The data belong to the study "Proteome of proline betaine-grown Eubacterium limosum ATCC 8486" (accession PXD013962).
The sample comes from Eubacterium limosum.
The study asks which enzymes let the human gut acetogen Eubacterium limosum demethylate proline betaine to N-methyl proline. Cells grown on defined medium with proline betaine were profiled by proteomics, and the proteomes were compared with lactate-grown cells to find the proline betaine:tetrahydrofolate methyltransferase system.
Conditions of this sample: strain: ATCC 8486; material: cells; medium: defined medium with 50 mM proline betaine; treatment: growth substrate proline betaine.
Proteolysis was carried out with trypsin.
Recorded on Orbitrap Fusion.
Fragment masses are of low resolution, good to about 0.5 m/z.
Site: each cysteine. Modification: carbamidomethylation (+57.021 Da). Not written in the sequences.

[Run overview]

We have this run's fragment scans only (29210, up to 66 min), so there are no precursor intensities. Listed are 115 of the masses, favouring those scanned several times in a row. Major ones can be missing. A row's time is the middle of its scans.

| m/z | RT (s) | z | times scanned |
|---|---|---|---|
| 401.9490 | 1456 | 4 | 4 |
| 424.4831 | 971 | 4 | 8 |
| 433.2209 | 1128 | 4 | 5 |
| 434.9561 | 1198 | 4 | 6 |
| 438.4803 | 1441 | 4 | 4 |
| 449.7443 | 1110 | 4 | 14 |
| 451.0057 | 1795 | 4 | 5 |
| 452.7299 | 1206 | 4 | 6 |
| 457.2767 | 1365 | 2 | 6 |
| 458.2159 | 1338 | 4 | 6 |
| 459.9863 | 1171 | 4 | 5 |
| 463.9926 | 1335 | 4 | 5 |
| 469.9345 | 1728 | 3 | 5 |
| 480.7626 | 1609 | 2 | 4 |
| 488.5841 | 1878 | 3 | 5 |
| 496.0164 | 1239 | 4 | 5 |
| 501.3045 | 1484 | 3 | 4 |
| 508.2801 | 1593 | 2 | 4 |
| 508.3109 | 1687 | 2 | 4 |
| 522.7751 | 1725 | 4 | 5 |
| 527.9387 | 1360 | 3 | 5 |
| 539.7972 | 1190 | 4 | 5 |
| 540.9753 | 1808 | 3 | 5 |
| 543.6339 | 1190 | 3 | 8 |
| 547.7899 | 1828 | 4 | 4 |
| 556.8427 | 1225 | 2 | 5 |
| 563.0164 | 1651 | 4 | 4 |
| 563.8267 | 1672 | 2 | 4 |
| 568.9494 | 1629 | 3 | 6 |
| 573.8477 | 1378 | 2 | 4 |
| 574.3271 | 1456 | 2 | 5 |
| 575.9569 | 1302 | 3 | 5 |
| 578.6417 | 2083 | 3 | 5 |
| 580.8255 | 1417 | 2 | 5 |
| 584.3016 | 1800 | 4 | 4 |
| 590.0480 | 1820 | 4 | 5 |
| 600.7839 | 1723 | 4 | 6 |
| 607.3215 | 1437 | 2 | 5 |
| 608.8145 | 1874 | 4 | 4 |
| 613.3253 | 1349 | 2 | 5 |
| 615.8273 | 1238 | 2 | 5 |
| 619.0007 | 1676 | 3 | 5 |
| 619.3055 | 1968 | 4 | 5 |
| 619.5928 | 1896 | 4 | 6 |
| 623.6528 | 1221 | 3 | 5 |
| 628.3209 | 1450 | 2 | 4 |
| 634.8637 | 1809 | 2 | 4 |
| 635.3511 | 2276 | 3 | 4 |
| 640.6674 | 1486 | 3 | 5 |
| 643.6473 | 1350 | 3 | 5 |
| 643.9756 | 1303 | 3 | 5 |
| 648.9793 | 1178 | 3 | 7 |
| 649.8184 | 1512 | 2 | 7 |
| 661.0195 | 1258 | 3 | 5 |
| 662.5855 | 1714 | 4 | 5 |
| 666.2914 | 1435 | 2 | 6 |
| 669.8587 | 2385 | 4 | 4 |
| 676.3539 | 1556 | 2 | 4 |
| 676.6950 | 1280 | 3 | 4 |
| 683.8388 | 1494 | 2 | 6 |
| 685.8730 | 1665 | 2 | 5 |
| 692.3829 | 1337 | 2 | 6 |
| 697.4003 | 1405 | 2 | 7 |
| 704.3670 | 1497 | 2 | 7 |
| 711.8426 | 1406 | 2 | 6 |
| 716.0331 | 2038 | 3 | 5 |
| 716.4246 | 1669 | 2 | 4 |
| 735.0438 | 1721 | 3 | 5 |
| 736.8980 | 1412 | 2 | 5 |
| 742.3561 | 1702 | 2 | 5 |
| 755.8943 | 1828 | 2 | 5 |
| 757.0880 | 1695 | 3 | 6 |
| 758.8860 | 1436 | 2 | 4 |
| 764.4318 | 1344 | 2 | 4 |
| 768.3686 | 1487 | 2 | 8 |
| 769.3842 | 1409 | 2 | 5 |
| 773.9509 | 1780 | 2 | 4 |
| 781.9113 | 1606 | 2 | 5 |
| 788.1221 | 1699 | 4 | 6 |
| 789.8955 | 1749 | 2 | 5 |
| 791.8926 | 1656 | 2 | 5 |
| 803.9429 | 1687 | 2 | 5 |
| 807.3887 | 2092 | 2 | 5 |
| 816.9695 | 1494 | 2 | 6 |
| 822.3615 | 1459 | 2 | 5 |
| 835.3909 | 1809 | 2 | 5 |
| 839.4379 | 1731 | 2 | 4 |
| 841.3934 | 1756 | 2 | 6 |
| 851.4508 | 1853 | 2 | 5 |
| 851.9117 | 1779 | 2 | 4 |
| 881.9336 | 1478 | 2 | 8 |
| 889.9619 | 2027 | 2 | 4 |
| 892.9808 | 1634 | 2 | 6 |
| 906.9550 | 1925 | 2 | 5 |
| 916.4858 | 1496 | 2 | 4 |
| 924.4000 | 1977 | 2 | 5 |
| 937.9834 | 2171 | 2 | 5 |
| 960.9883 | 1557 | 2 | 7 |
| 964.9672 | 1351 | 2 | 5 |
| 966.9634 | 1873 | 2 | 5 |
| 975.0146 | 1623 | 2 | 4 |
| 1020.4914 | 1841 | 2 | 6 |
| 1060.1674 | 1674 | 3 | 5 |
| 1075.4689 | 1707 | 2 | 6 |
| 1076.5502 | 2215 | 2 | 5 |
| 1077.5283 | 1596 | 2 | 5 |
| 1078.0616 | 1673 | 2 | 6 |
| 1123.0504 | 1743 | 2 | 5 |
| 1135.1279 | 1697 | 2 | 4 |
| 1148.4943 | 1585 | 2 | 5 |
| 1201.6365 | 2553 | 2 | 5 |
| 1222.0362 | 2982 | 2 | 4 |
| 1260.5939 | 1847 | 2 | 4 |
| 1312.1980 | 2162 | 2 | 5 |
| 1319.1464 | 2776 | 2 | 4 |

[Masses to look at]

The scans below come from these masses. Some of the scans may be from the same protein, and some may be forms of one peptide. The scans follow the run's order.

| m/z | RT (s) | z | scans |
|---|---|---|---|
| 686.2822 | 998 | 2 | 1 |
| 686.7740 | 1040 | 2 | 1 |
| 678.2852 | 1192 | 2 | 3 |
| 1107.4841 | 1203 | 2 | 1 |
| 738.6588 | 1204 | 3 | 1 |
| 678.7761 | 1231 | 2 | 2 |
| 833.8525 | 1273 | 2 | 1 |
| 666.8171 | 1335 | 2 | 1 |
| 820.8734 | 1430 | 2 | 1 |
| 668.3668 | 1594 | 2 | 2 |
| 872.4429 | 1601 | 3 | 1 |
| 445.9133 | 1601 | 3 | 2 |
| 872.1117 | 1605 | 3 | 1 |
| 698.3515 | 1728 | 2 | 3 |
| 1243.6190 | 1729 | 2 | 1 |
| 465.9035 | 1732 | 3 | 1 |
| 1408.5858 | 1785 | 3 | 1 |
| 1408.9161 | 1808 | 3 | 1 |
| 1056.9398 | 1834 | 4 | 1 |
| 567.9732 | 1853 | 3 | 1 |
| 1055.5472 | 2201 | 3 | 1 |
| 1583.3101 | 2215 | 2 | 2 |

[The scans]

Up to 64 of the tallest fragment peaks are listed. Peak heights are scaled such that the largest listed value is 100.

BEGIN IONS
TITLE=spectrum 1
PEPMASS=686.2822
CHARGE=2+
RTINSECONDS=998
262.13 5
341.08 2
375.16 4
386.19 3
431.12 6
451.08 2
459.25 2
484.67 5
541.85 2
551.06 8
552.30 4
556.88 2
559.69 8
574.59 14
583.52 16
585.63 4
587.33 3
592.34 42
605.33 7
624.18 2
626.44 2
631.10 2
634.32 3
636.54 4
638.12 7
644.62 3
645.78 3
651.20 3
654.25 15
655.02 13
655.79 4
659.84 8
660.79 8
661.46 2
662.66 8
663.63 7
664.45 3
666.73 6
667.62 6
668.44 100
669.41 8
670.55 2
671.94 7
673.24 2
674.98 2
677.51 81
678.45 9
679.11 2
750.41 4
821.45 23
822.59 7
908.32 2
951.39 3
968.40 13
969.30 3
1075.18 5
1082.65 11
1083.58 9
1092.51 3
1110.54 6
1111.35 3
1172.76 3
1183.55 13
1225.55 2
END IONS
Explained peaks: 375.16 y3+ +IDK | 605.33 y5+ +DD | 821.45 y7+ +SE | 968.40 y8+ +M(ox) | 1082.65 y9+ +N | 1183.55 y10+ +T | 592.34 y10++ | 1110.54 b10+ | 1225.55 b11+ +D | 587.33 y5-H2O+ | 951.39 y8-NH3+ | 583.52 y10-H2O++ | 386.19 b4-H2O+ | 750.41 b7-NH3+ | 1092.51 b10-H2O+ | 677.51 parent-H2O++ | 822.59 y7+ M+1 | 969.30 y8+ M+1 | 1083.58 y9+ M+1 | 1111.35 b10+ M+1
Likeliest peptide: STTNM(ox)SEDDIDK
Assignment confidence: 99%

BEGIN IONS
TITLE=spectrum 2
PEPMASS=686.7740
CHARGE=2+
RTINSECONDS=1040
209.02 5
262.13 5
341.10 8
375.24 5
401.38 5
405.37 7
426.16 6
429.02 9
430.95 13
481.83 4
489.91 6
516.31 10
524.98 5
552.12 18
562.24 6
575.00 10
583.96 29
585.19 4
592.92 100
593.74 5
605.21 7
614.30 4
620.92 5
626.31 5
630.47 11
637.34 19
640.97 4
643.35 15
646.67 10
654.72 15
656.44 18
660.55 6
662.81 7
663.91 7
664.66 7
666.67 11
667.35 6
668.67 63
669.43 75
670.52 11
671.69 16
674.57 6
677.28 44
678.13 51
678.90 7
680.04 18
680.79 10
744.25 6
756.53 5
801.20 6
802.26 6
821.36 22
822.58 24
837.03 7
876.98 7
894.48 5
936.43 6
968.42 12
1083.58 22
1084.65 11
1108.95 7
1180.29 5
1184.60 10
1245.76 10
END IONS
Relative to scan 1, the neutral mass is about 0.98 Da heavier. Shared peaks include that scan's y3+, y5+, y7+ and y8+.
Explained peaks: 375.24 y3+ +IDK | 605.21 y5+ +DD | 821.36 y7+ +SE | 968.42 y8+ +M(ox) | 1083.58 y9+ +N(deam) | 1184.60 y10+ +T | 592.92 y10++ | 643.35 y11++ +T | 405.37 b4+ | 552.12 b5+ +M(ox) | 583.96 y10-H2O++ | 678.13 parent-H2O++ | 1084.65 y9+ M+1
Likeliest peptide: STTN(deam)M(ox)SEDDIDK
Assignment confidence: 99%

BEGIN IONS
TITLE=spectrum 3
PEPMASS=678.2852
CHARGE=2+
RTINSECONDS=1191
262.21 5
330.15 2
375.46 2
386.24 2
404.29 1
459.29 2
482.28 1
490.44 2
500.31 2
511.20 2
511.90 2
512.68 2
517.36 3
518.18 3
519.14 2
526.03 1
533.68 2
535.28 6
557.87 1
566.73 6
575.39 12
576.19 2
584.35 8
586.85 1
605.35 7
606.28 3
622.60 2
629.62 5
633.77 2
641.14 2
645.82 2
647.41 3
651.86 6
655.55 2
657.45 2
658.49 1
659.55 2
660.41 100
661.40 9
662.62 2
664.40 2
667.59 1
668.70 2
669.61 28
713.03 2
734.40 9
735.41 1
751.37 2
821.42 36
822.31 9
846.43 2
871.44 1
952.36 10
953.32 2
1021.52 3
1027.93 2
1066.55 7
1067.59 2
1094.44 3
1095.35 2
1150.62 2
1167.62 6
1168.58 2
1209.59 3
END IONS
Relative to scan 1, this peptide measures about 15.99 Da lighter. The peaks in common include scan 1's y5+ and y7+. Shifted by that mass, divided by the ion's charge: that scan's b10+ to 1094.44, b11+ to 1209.59, y8+ to 952.36, y10+ to 1167.62, y10++ to 584.35.
Explained peaks: 490.44 y4+ | 605.35 y5+ +D | 734.40 y6+ +E | 821.42 y7+ +S | 952.36 y8+ +M | 1167.62 y10+ +TN | 584.35 y10++ | 535.28 b5+ | 1094.44 b10+ | 1209.59 b11+ +D | 575.39 y10-H2O++ | 517.36 b5-H2O+ | 518.18 b5-NH3+ | 669.61 parent-H2O++ | 606.28 y5+ M+1 | 735.41 y6+ M+1 | 822.31 y7+ M+1 | 953.32 y8+ M+1 | 1095.35 b10+ M+1 | 1168.58 y10+ M+1
Likeliest peptide: STTNMSEDDIDK
Assignment confidence: 99%

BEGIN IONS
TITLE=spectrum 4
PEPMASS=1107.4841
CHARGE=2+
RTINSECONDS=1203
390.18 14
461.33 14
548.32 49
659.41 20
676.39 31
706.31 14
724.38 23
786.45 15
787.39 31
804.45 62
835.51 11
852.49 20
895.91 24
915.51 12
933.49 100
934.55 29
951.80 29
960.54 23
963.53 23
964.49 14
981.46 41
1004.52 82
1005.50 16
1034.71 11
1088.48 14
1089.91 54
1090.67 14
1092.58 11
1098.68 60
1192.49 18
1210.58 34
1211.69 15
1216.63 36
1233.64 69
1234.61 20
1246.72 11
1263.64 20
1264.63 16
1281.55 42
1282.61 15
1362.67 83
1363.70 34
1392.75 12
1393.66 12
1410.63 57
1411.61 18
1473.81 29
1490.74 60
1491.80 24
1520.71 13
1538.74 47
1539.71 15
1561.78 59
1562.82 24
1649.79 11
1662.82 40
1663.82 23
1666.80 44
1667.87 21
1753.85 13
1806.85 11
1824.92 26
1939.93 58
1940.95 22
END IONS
Explained peaks: 390.18 y3+ +DQK | 461.33 y4+ +A | 548.32 y5+ +S | 676.39 y6+ +Q | 804.45 y7+ +Q | 933.49 y8+ +E | 1004.52 y9+ +A | 1233.64 y11+ +QT | 1362.67 y12+ +E | 1490.74 y13+ +Q | 1561.78 y14+ +A | 1662.82 y15+ +T | 895.91 y16++ +Q | 960.54 y17++ +E | 724.38 b6+ | 852.49 b7+ +Q | 981.46 b8+ +E | 1210.58 b10+ +QT | 1281.55 b11+ +A | 1410.63 b12+ +E | 1538.74 b13+ +Q | 1666.80 b14+ +Q | 1753.85 b15+ +S | 1824.92 b16+ +A | 1939.93 b17+ +D | 659.41 y6-NH3+ | 786.45 y7-H2O+ | 787.39 y7-NH3+ | 915.51 y8-H2O+ | 1088.48 y10-NH3+ | 1216.63 y11-NH3+ | 706.31 b6-H2O+ | 835.51 b7-NH3+ | 963.53 b8-H2O+ | 1092.58 b9-NH3+ | 1192.49 b10-H2O+ | 1263.64 b11-H2O+ | 1393.66 b12-NH3+ | 1520.71 b13-H2O+ | 1649.79 b14-NH3+ | 1806.85 b16-H2O+ | 1098.68 parent-H2O++ | 934.55 y8+ M+1 | 1005.50 y9+ M+1 | 1211.69 b10+ M+1 | 1234.61 y11+ M+1 | 1264.63 b11-H2O+ M+1 | 1282.61 b11+ M+1 | 1363.70 y12+ M+1 | 1411.61 b12+ M+1 | 1491.80 y13+ M+1 | 1539.71 b13+ M+1 | 1562.82 y14+ M+1 | 1663.82 y15+ M+1 | 1667.87 b14+ M+1 | 1940.95 b17+ M+1
Likeliest peptide: MYEQTAQEQTAEQQSADQK
Assignment confidence: 99%

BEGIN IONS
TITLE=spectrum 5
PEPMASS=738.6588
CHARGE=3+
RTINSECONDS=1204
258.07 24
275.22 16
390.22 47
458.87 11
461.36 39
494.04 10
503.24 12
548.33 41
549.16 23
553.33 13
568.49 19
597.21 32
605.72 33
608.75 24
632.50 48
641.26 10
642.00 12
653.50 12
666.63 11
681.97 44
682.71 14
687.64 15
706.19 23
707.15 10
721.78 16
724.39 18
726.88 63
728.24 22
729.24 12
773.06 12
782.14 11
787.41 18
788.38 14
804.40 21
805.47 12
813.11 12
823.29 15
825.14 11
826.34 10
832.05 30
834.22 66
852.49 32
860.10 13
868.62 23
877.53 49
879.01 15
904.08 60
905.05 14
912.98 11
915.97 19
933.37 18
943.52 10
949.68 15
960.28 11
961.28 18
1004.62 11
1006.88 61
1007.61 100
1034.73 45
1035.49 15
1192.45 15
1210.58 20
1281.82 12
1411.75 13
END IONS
Same neutral mass as scan 4, at another charge and at about the same time. Shared peaks include that scan's b7+, b10+, y3+, y4+, y5+, y7+, y8+ and y9+.
Explained peaks: 275.22 y2+ +QK | 390.22 y3+ +D | 461.36 y4+ +A | 548.33 y5+ +S | 804.40 y7+ +QQ | 933.37 y8+ +E | 1004.62 y9+ +A | 503.24 y9++ | 553.33 y10++ +T | 681.97 y12++ +EQ | 832.05 y15++ +TAQ | 724.39 b6+ | 852.49 b7+ +Q | 1210.58 b10+ +EQT | 605.72 b10++ | 641.26 b11++ +A | 706.19 b12++ +E | 834.22 b14++ +QQ | 877.53 b15++ +S | 912.98 b16++ +A | 1034.73 b18++ +DQ | 787.41 y7-NH3+ | 632.50 b11-H2O++ | 825.14 b14-H2O++ | 868.62 b15-H2O++ | 904.08 b16-H2O++ | 805.47 y7+ M+1
Likeliest peptide: MYEQTAQEQTAEQQSADQK
Assignment confidence: 99%

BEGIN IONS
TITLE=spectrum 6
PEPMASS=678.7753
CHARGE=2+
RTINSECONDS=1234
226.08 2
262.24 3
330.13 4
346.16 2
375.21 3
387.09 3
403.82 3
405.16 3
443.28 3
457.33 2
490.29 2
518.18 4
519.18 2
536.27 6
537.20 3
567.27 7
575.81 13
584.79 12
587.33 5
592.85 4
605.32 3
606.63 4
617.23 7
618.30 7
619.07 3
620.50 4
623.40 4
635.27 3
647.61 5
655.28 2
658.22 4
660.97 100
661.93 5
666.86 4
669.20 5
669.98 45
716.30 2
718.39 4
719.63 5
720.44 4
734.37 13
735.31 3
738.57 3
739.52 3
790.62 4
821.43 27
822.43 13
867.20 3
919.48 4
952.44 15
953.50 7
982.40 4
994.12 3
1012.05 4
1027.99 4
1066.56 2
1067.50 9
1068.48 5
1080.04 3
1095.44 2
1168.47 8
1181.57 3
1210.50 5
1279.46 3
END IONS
Relative to scan 3, the neutral mass is about 0.98 Da heavier. Shared peaks include scan 3's y4+, y6+, y7+, y8+ and y10++.
Explained peaks: 375.21 y3+ +IDK | 490.29 y4+ +D | 734.37 y6+ +ED | 821.43 y7+ +S | 952.44 y8+ +M | 1067.50 y9+ +N(deam) | 1168.47 y10+ +T | 584.79 y10++ | 635.27 y11++ +T | 405.16 b4+ | 536.27 b5+ +M | 623.40 b6+ +S | 982.40 b9+ +EDD | 1095.44 b10+ +I | 1210.50 b11+ +D | 587.33 y5-H2O+ | 716.30 y6-H2O+ | 575.81 y10-H2O++ | 518.18 b5-H2O+ | 669.98 parent-H2O++ | 537.20 b5+ M+1 | 822.43 y7+ M+1 | 953.50 y8+ M+1 | 1068.48 y9+ M+1
Likeliest peptide: STTN(deam)MSEDDIDK
Assignment confidence: 98%

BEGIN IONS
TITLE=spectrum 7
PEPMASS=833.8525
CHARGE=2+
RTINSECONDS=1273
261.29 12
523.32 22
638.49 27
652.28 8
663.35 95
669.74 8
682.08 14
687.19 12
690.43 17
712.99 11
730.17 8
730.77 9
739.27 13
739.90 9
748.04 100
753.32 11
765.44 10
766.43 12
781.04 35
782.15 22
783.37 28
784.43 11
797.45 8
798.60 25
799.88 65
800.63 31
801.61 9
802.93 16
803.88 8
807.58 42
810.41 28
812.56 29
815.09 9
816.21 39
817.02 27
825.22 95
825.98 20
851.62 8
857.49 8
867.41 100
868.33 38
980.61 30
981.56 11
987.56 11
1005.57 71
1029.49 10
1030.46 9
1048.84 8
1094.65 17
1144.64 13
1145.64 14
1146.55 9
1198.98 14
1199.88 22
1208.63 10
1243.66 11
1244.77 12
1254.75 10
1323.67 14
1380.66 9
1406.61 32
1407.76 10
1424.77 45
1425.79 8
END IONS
Explained peaks: 261.29 y2+ +NK | 523.32 y4+ +FD | 638.49 y5+ +D | 753.32 y6+ +D | 810.41 y7+ +G | 867.41 y8+ +G | 980.61 y9+ +L | 1094.65 y10+ +N | 1208.63 y11+ +N | 1323.67 y12+ +N(deam) | 1380.66 y13+ +G | 748.04 y14++ +N | 798.60 y15++ +T | 687.19 b7+ | 857.49 b9+ +LG | 1029.49 b11+ +GD | 1144.64 b12+ +D | 1406.61 b14+ +FD | 783.37 b8-NH3+ | 825.22 parent-H2O++ | 784.43 b8-NH3+ M+1 | 868.33 y8+ M+1 | 981.56 y9+ M+1 | 1407.76 b14+ M+1
Likeliest peptide: ATNGN(deam)NNLGGDDFDNK
Assignment confidence: 60%
Not ruled out: ATN(deam)GNNNLGGDDFDNK (30%); ATNGNN(deam)NLGGDDFDNK (5%)
These differ only in where the modification sits.

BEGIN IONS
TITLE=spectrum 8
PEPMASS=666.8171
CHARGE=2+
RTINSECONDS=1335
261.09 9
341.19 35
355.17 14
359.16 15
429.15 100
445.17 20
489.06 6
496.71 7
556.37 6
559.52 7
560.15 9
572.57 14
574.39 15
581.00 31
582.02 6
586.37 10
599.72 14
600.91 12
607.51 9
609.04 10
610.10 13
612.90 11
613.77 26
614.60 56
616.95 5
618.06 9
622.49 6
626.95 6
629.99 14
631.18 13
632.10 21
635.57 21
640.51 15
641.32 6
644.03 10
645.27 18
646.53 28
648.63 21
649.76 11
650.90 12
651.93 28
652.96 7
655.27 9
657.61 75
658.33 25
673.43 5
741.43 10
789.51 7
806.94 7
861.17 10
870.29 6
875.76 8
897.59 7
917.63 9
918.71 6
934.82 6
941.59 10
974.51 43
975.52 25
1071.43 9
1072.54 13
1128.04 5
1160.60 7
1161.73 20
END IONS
Explained peaks: 261.09 y2+ +NK | 445.17 y4+ +AI | 574.39 y5+ +E | 673.43 y6+ +V | 917.63 y8+ +ED | 974.51 y9+ +G | 1160.60 y11+ +GE | 581.00 y11++ | 359.16 b4+ | 1072.54 b11+ | 556.37 y5-H2O+ | 341.19 b4-H2O+ | 741.43 b8-H2O+ | 870.29 b9-H2O+ | 657.61 parent-H2O++ | 918.71 y8+ M+1 | 975.52 y9+ M+1
Likeliest peptide: TAGEGEDVEAINK
Assignment confidence: 99%

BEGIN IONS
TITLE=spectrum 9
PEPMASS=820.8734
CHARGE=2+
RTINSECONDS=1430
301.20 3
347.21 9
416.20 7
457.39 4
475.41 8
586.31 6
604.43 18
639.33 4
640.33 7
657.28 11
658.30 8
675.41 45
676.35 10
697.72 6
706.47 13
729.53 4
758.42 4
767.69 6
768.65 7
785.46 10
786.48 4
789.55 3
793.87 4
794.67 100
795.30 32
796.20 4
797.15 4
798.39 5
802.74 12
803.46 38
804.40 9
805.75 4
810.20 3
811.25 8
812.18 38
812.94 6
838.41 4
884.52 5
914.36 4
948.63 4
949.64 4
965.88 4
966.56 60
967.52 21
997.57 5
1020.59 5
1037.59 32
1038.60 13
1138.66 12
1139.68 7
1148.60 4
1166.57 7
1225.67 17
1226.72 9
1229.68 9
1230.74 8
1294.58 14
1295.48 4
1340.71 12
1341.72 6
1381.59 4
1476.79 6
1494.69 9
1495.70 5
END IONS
Explained peaks: 347.21 y3+ +SLK | 475.41 y4+ +Q | 604.43 y5+ +E | 675.41 y6+ +A | 803.46 y7+ +Q | 966.56 y8+ +Y | 1037.59 y9+ +A | 1138.66 y10+ +T | 1225.67 y11+ +S | 1340.71 y12+ +D | 706.47 y13++ +A | 301.20 b3+ +N(deam)NA | 416.20 b4+ +D | 838.41 b8+ | 1166.57 b11+ +QAE | 1294.58 b12+ +Q | 1381.59 b13+ +S | 1494.69 b14+ +L | 457.39 y4-H2O+ | 785.46 y7-H2O+ | 948.63 y8-H2O+ | 586.31 b6-H2O+ | 657.28 b7-H2O+ | 1148.60 b11-H2O+ | 1476.79 b14-H2O+ | 812.18 parent-H2O++ | 676.35 y6+ M+1 | 804.40 y7+ M+1 | 967.52 y8+ M+1 | 1038.60 y9+ M+1 | 1139.68 y10+ M+1 | 1226.72 y11+ M+1 | 1295.48 b12+ M+1 | 1341.72 y12+ M+1 | 1495.70 b14+ M+1
Likeliest peptide: N(deam)NADSTAYQAEQSLK
Assignment confidence: 85%
Not ruled out: NN(deam)ADSTAYQAEQSLK (15%)
These differ only in where the modification sits.

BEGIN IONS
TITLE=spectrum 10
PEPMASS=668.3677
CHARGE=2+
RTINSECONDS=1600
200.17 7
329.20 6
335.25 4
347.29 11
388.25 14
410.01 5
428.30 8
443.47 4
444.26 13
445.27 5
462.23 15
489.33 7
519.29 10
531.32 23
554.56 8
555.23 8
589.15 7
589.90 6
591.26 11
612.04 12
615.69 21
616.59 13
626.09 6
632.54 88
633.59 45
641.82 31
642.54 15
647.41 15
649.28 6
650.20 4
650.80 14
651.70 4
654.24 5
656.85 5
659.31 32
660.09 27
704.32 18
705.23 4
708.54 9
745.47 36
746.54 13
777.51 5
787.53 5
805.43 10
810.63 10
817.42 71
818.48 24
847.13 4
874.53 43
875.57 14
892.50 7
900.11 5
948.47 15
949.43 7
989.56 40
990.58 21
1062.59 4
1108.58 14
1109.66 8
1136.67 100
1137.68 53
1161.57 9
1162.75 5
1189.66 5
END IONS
Explained peaks: 531.32 y5+ | 632.54 y6+ +T | 745.47 y7+ +L | 874.53 y8+ +E | 989.56 y9+ +D | 1136.67 y10+ +F | 200.17 b2+ +AK | 347.29 b3+ +F | 462.23 b4+ +D | 591.26 b5+ +E | 704.32 b6+ +L | 805.43 b7+ +T | 892.50 b8+ +S | 949.43 b9+ +G | 1062.59 b10+ +L | 1161.57 b11+ +V | 329.20 b3-H2O+ | 787.53 b7-H2O+ | 777.51 a7+ | 444.26 y4+ or b4-H2O+ | 659.31 parent-H2O++ | 633.59 y6+ M+1 | 705.23 b6+ M+1 | 746.54 y7+ M+1 | 875.57 y8+ M+1 | 990.58 y9+ M+1 | 1137.68 y10+ M+1 | 1162.75 b11+ M+1
Likeliest peptide: AKFDELTSGLVR
Assignment confidence: 99%

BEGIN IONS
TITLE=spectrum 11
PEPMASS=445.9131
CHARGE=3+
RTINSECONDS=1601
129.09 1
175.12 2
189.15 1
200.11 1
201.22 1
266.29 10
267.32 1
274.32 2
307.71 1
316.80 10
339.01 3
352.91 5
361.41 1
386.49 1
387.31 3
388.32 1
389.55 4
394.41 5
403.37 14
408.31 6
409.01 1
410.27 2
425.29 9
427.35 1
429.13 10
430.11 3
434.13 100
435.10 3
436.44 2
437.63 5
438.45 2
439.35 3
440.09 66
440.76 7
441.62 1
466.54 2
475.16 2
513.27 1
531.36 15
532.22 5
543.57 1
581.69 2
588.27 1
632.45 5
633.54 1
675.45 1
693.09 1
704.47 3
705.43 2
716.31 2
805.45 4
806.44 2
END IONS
Same neutral mass as scan 10, at another charge and at about the same time. Recurring here: scan 10's b6+, b7+, y5+ and y6+.
Explained peaks: 274.32 y2+ +VR | 387.31 y3+ +L | 531.36 y5+ +SG | 266.29 y5++ | 632.45 y6+ +T | 316.80 y6++ | 704.47 b6+ | 352.91 b6++ | 805.45 b7+ +T | 403.37 b7++ | 394.41 b7-H2O++ | 429.13 y8-H2O++ or y8-NH3++ | 440.09 parent-H2O+++ | 532.22 y5+ M+1 | 633.54 y6+ M+1 | 806.44 b7+ M+1
Likeliest peptide: AKFDELTSGLVR
Assignment confidence: 99%

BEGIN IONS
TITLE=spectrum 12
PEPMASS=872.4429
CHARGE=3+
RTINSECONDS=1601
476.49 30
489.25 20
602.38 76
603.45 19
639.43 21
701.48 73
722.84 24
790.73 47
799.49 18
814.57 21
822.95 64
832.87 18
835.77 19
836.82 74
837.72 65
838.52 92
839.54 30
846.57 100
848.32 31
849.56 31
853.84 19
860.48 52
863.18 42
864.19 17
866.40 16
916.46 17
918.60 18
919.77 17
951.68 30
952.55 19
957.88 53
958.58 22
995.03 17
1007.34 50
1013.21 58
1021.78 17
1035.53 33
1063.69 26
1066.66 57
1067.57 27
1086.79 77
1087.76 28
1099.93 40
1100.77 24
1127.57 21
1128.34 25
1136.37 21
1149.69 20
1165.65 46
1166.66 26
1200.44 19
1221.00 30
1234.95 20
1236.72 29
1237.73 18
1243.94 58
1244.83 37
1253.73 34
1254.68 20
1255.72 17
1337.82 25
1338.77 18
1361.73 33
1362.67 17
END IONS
Explained peaks: 489.25 y4+ | 602.38 y5+ +L | 701.48 y6+ +V | 838.52 y7+ +H | 951.68 y8+ +I | 476.49 y8++ | 1066.66 y9+ +D | 1165.65 y10+ +V | 1236.72 y11+ +A | 1337.82 y12+ +T | 790.73 y14++ +N(deam)Q | 848.32 y15++ +D | 1243.94 y23++ | 849.56 b8+ | 1035.53 b10+ +AD | 832.87 b16++ | 957.88 b18++ +IH | 1128.34 b21++ +VLQ | 603.45 y5+ M+1 | 839.54 y7+ M+1 | 952.55 y8+ M+1 | 1067.57 y9+ M+1 | 1166.66 y10+ M+1 | 1237.73 y11+ M+1 | 1338.77 y12+ M+1
Likeliest peptide: KSQVFSTAADN(deam)QTAVDIHVLQGER
Assignment confidence: 45%
Not ruled out: KSQVFSTAADNQ(deam)TAVDIHVLQGER (35%); KSQVFSTAADNQTAVDIHVLQGER as its M+1 isotope (15%)

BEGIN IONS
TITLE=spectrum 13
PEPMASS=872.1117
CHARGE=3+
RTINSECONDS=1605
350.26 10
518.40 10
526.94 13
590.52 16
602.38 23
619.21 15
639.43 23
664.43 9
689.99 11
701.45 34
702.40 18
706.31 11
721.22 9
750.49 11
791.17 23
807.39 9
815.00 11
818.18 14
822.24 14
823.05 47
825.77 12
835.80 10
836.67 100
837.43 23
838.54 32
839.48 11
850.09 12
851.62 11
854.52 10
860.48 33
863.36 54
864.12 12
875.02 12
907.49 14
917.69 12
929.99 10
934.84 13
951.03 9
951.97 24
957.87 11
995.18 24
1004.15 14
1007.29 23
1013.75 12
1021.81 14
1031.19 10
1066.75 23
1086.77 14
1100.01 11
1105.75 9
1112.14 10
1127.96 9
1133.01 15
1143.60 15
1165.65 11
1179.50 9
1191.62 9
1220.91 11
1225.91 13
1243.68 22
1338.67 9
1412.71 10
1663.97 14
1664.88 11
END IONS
Explained peaks: 602.38 y5+ | 701.45 y6+ +V | 838.54 y7+ +H | 1066.75 y9+ +DI | 1165.65 y10+ +V | 619.21 y11++ +A | 1086.77 y20++ | 1243.68 y23++ +SQV | 590.52 b5+ | 518.40 b10++ | 639.43 b12++ +NQ | 689.99 b13++ +T | 1663.97 b16+ +AVD | 957.87 b18++ +IH | 1007.29 b19++ +V | 1127.96 b21++ +LQ | 1220.91 b23++ +GE | 702.40 y6+ M+1 | 839.48 y7+ M+1 | 1664.88 b16+ M+1
Likeliest peptide: KSQVFSTAADNQTAVDIHVLQGER
Assignment confidence: 99%

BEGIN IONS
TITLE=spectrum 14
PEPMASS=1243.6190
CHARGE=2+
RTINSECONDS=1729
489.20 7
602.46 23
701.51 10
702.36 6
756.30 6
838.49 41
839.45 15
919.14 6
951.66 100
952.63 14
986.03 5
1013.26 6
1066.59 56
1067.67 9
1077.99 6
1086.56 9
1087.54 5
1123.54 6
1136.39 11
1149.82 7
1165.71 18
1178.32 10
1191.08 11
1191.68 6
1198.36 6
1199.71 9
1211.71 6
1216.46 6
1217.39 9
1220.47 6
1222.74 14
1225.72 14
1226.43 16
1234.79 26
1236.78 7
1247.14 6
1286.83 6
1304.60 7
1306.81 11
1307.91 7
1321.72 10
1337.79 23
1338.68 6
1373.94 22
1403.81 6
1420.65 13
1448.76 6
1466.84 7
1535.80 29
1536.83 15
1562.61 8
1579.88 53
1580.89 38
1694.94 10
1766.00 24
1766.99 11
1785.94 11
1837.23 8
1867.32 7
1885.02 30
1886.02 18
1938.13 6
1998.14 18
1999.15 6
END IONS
Relative to scan 13, the neutral mass is about 128.09 Da lighter. The peaks in common include scan 13's y5+, y6+, y7+, y9+, y10+ and y20++. Shifted by that mass: that scan's b16+ to 1535.80 (b15+ here).
Explained peaks: 489.20 y4+ | 602.46 y5+ +L | 701.51 y6+ +V | 838.49 y7+ +H | 951.66 y8+ +I | 1066.59 y9+ +D | 1165.71 y10+ +V | 1236.78 y11+ +A | 1337.79 y12+ +T | 1579.88 y14+ +NQ | 1694.94 y15+ +D | 1766.00 y16+ +A | 919.14 y17++ +A | 1938.13 y18+ +T | 1013.26 y19++ +S | 1086.56 y20++ +F | 1136.39 y21++ +V | 1321.72 b13+ | 1420.65 b14+ +V | 1535.80 b15+ +D | 1785.94 b17+ +IH | 1885.02 b18+ +V | 1998.14 b19+ +L | 1448.76 y13-NH3+ | 1304.60 b13-NH3+ | 1403.81 b14-NH3+ | 1234.79 parent-H2O++ | 839.45 y7+ M+1 | 952.63 y8+ M+1 | 1067.67 y9+ M+1 | 1338.68 y12+ M+1 | 1536.83 b15+ M+1 | 1580.89 y14+ M+1 | 1766.99 y16+ M+1 | 1886.02 b18+ M+1 | 1999.15 b19+ M+1
Likeliest peptide: SQVFSTAADNQTAVDIHVLQGER
Assignment confidence: 99%

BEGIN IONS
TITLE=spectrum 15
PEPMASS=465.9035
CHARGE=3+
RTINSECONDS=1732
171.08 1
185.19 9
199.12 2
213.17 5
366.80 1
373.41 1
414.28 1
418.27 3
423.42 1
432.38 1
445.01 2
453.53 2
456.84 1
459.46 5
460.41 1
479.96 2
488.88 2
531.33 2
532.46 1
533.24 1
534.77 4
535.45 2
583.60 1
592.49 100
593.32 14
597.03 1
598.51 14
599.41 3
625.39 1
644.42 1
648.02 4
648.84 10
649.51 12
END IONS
Explained peaks: 534.77 y8++ | 592.49 y9++ +D | 648.84 y10++ +I | 213.17 b2+ +VI | 185.19 a2+
Likeliest peptide: VIDWMAEEFKK
Assignment confidence: 90%

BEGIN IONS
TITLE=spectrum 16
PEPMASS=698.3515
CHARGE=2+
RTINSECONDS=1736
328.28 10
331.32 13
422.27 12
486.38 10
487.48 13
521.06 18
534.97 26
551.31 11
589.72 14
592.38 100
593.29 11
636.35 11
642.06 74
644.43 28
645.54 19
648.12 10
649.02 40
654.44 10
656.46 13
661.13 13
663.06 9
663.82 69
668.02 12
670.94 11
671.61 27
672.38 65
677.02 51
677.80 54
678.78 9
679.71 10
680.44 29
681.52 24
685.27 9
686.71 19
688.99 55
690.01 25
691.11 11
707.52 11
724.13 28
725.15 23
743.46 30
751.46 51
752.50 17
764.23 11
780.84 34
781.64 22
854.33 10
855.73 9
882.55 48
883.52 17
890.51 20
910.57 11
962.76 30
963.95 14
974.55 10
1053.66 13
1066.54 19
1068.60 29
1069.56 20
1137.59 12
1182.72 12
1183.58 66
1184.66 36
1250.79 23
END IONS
The same neutral mass as scan 15, in a different charge state and at about the same time. Recurring here: that scan's y8++, y9++ and y10++.
Explained peaks: 422.27 y3+ +FKK | 551.31 y4+ +E | 680.44 y5+ +E | 751.46 y6+ +A | 882.55 y7+ +M | 1068.60 y8+ +W | 534.97 y8++ | 1183.58 y9+ +D | 592.38 y9++ | 649.02 y10++ +I | 328.28 b3+ +VID | 974.55 b8+ | 486.38 a4+ | 688.99 parent-H2O++ | 752.50 y6+ M+1 | 883.52 y7+ M+1 | 1069.56 y8+ M+1 | 1184.66 y9+ M+1
Likeliest peptide: VIDWMAEEFKK
Assignment confidence: 99%

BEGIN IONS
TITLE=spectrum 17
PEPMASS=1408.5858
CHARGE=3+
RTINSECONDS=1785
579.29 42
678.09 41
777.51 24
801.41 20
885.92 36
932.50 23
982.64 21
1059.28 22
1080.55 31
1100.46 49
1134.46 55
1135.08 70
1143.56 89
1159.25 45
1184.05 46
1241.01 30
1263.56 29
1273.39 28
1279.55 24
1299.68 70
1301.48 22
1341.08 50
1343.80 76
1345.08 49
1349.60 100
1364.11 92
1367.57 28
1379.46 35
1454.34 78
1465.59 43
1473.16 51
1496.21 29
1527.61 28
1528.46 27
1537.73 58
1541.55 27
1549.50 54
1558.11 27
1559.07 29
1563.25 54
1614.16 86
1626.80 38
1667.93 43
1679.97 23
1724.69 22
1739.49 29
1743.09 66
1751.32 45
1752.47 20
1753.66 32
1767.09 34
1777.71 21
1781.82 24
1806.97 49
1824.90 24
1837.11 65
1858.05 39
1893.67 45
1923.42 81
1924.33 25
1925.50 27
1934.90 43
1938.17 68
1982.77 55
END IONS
Explained peaks: 579.29 y5+ | 678.09 y6+ +V | 1527.61 y13+ | 1626.80 y14+ +V | 1279.55 y23++ | 1343.80 y24++ +Q | 1558.11 y28++ | 1837.11 y33++ | 1753.66 b15+ | 1824.90 b16+ +A | 1563.25 b28++ | 1724.69 y15-NH3+ | 1263.56 b11-H2O+ | 1299.68 b23++ or y11+ | 1777.71 y32-NH3++ or y32-H2O++ | 1528.46 y13+ M+1
Likeliest peptide: MYEQTAQEQTAEQQSADQKGDDDVVEAEYEEVSDDDK
Assignment confidence: 90%

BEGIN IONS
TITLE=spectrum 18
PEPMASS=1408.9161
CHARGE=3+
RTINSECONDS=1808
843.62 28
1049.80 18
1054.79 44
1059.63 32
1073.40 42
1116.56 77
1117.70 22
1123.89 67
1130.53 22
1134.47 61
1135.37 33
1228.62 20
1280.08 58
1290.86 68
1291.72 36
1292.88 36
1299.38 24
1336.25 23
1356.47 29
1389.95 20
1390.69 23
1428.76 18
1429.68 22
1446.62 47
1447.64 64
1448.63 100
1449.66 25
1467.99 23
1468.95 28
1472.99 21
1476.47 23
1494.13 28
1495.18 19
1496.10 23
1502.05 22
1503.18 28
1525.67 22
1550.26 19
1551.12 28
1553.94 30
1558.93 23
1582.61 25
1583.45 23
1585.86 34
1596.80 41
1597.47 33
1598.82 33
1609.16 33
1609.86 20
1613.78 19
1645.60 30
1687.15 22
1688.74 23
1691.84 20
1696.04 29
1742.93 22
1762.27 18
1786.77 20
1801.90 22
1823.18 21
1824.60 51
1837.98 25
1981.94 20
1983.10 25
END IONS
Explained peaks: 1228.62 y10+ | 1299.38 y11+ +A | 1428.76 y12+ +E | 1280.08 y23++ | 1472.99 y26++ +EQQ | 1558.93 y28++ +TA | 1687.15 y30++ +EQ | 1786.77 y32++ +AQ | 1824.60 b16+ | 1645.60 b29++ | 1613.78 y29-H2O++
Likeliest peptide: MYEQTAQEQTAEQQSADQ(deam)KGDDDVVEAEYEEVSDDDK
Assignment confidence: 45%
Not ruled out: MYEQTAQEQTAEQQ(deam)SADQKGDDDVVEAEYEEVSDDDK (5%)
These differ only in where the modification sits.

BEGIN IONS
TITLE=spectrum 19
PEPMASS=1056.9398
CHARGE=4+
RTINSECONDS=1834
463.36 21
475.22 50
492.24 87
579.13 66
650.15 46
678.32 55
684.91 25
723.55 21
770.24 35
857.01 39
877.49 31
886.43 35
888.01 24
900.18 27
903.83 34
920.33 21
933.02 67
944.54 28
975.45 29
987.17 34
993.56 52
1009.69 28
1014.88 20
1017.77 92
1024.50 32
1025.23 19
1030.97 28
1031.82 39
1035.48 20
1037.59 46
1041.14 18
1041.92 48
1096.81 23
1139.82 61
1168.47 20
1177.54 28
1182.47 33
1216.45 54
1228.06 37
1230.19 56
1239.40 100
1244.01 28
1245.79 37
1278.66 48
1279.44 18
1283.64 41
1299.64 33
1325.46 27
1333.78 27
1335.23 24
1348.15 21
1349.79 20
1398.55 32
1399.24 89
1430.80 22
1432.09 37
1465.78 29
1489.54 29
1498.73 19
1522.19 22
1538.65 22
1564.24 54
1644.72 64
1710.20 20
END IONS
Explained peaks: 492.24 y4+ | 579.13 y5+ +S | 678.32 y6+ +V | 1014.88 y18++ | 1538.65 b13+ | 1398.55 b25++ | 1644.72 b29++ | 1489.54 b27-H2O++ | 1299.64 y11+ or b23++ | 1498.73 b27++ or y27-H2O++
Likeliest peptide: MYEQTAQEQTAEQQSADQKGDDDVVEAEYEEVSDDDK as its M+1 isotope
Assignment confidence: 70%

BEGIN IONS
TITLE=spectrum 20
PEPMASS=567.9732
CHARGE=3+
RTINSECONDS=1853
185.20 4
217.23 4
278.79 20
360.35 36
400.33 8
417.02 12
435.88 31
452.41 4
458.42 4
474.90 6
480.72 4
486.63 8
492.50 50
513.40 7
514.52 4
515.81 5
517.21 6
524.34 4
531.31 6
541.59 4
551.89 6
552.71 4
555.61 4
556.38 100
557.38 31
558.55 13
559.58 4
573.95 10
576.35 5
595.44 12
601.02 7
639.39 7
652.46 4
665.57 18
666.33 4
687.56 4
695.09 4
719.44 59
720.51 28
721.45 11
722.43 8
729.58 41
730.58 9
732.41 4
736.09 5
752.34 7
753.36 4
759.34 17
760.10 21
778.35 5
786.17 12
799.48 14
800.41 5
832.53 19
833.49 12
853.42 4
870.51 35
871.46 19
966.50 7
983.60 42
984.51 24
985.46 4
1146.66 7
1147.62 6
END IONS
Explained peaks: 719.44 y6+ | 360.35 y6++ | 832.53 y7+ +L | 417.02 y7++ | 452.41 y8++ +A | 695.09 y12++ | 759.34 y13++ +E | 185.20 b2+ +AI | 799.48 b7+ | 400.33 b7++ | 870.51 b8+ +A | 435.88 b8++ | 983.60 b9+ +L | 492.50 b9++ | 652.46 b6-H2O+ | 853.42 b8-NH3+ | 966.50 b9-NH3+ | 278.79 y5++ or b5++ | 556.38 y5+ or b5+ | 573.95 y10++ or b10++ | 720.51 y6+ M+1 | 800.41 b7+ M+1 | 833.49 y7+ M+1 | 871.46 b8+ M+1 | 984.51 b9+ M+1
Likeliest peptide: AIEELNEALYPIAQK
Assignment confidence: 99%

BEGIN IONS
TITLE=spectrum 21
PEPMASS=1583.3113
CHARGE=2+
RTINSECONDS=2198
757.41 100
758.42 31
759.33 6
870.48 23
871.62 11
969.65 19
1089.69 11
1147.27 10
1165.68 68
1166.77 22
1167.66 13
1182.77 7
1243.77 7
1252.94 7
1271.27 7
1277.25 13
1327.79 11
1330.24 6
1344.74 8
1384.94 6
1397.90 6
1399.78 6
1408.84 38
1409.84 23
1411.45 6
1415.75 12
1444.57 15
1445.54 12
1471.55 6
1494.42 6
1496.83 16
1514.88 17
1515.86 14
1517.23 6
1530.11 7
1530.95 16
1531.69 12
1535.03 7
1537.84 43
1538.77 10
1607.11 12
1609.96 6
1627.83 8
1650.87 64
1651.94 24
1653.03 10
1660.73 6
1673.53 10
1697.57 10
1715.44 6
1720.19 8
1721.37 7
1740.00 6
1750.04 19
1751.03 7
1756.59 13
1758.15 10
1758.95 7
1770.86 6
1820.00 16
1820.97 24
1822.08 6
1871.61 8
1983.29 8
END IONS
Explained peaks: 757.41 y7+ | 870.48 y8+ +I | 969.65 y9+ +V | 1165.68 y11+ +PV | 1408.84 y14+ +GGE | 1537.84 y15+ +E | 1650.87 y16+ +L | 1750.04 y17+ +V | 1820.97 y18+ +A | 1384.94 y27++ | 1344.74 b13+ | 1415.75 b14+ +A | 1514.88 b15+ +V | 1627.83 b16+ +L | 1182.77 y23-H2O++ | 1327.79 b13-NH3+ | 1397.90 b14-H2O+ | 1496.83 b15-H2O+ | 1609.96 b16-H2O+ | 1740.00 b17-NH3+ | 758.42 y7+ M+1 | 871.62 y8+ M+1 | 1166.77 y11+ M+1 | 1409.84 y14+ M+1 | 1515.86 b15+ M+1 | 1538.77 y15+ M+1 | 1651.94 y16+ M+1 | 1751.03 y17+ M+1 | 1822.08 y18+ M+1
Likeliest peptide: IIGIDLGTTNSCVAVLEGGEPVVIPNAEGNR as its M+1 isotope
Assignment confidence: 90%

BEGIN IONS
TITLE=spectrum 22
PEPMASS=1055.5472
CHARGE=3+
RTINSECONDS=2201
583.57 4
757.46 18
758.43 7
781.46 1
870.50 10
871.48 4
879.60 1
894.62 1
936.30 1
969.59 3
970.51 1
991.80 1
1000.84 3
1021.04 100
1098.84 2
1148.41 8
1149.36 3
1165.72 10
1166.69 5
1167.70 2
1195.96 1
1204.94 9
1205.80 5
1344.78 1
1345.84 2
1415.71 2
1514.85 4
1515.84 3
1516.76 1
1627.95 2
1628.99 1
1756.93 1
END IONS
Explained peaks: 757.46 y7+ | 870.50 y8+ +I | 969.59 y9+ +V | 1165.72 y11+ +PV | 583.57 y11++ | 1344.78 b13+ | 1514.85 b15+ +AV | 1627.95 b16+ +L | 1756.93 b17+ +E | 1000.84 b20++ +GGE | 1148.41 b23++ +PVV | 1204.94 b24++ +I | 758.43 y7+ M+1 | 871.48 y8+ M+1 | 970.51 y9+ M+1 | 1166.69 y11+ M+1 | 1515.84 b15+ M+1 | 1628.99 b16+ M+1
Likeliest peptide: IIGIDLGTTNSCVAVLEGGEPVVIPNAEGNR
Assignment confidence: 90%

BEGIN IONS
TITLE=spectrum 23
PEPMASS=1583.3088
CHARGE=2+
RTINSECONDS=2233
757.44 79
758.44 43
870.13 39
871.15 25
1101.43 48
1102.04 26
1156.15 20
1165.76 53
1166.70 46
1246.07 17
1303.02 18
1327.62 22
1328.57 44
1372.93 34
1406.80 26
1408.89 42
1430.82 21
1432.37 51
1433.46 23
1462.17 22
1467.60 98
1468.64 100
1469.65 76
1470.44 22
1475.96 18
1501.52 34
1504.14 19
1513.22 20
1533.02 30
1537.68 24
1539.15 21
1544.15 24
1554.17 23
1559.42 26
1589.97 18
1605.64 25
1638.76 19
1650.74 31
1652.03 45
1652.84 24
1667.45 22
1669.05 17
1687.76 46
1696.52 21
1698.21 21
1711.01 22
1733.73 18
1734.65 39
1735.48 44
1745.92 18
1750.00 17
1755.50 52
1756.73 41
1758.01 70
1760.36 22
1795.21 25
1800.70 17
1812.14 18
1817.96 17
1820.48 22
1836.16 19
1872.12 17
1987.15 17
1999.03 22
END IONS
Explained peaks: 757.44 y7+ | 1165.76 y11+ | 1408.89 y14+ +GGE | 1537.68 y15+ +E | 1650.74 y16+ +L | 1750.00 y17+ +V | 1758.01 b17+ | 1872.12 b19+ +GG | 1327.62 b13-H2O+ or y26++ | 758.44 y7+ M+1 | 1166.70 y11+ M+1
Likeliest peptide: IIGIDLGTTN(deam)SCVAVLEGGEPVVIPNAEGNR
Assignment confidence: 70%

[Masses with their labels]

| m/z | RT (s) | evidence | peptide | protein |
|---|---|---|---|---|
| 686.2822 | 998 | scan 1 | STTNM(ox)SEDDIDK | dnaK |
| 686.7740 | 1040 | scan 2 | STTN(deam)M(ox)SEDDIDK | dnaK |
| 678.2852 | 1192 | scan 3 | STTNMSEDDIDK | dnaK |
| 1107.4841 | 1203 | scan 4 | MYEQTAQEQTAEQQSADQK | dnaK |
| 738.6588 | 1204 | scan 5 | MYEQTAQEQTAEQQSADQK | dnaK |
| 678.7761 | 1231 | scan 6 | STTN(deam)MSEDDIDK | dnaK |
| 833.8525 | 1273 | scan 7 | ATNGN(deam)NNLGGDDFDNK (site uncertain) | dnaK |
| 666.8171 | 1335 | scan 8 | TAGEGEDVEAINK | dnaK |
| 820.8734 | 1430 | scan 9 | N(deam)NADSTAYQAEQSLK (site uncertain) | dnaK |
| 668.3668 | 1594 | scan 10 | AKFDELTSGLVR | dnaK |
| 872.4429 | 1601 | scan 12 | KSQVFSTAADN(deam)QTAVDIHVLQGER (modification uncertain) | dnaK |
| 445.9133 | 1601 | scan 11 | AKFDELTSGLVR | dnaK |
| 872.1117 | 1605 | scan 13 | KSQVFSTAADNQTAVDIHVLQGER | dnaK |
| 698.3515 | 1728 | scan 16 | VIDWMAEEFKK | dnaK |
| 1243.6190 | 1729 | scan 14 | SQVFSTAADNQTAVDIHVLQGER | dnaK |
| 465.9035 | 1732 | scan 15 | VIDWMAEEFKK | dnaK |
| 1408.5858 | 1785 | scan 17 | MYEQTAQEQTAEQQSADQKGDDDVVEAEYEEVSDDDK | dnaK |
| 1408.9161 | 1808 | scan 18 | MYEQTAQEQTAEQQSADQ(deam)KGDDDVVEAEYEEVSDDDK (only a guess) | dnaK, if the peptide is right |
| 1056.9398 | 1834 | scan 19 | MYEQTAQEQTAEQQSADQKGDDDVVEAEYEEVSDDDK as its M+1 isotope (uncertain) | dnaK, if the peptide is right |
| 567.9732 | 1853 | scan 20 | AIEELNEALYPIAQK | dnaK |
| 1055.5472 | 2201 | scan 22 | IIGIDLGTTNSCVAVLEGGEPVVIPNAEGNR | dnaK |
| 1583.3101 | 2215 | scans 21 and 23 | IIGIDLGTTNSCVAVLEGGEPVVIPNAEGNR as its M+1 isotope | dnaK |

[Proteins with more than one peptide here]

- Scans 1, 2, 3, 4, 5, 6, 7, 8, 9, 10, 11, 12, 13, 14, 15, 16, 17, 20, 21 and 22: 12 peptides of Chaperone protein DnaK (dnaK, A0AAC9QTZ0). These scans cover residues 6-36, 193-219, 276-287, 395-418, 476-487, 510-524 and 547-611 of its 611 residues. Scans 18, 19 and 23 may belong here too.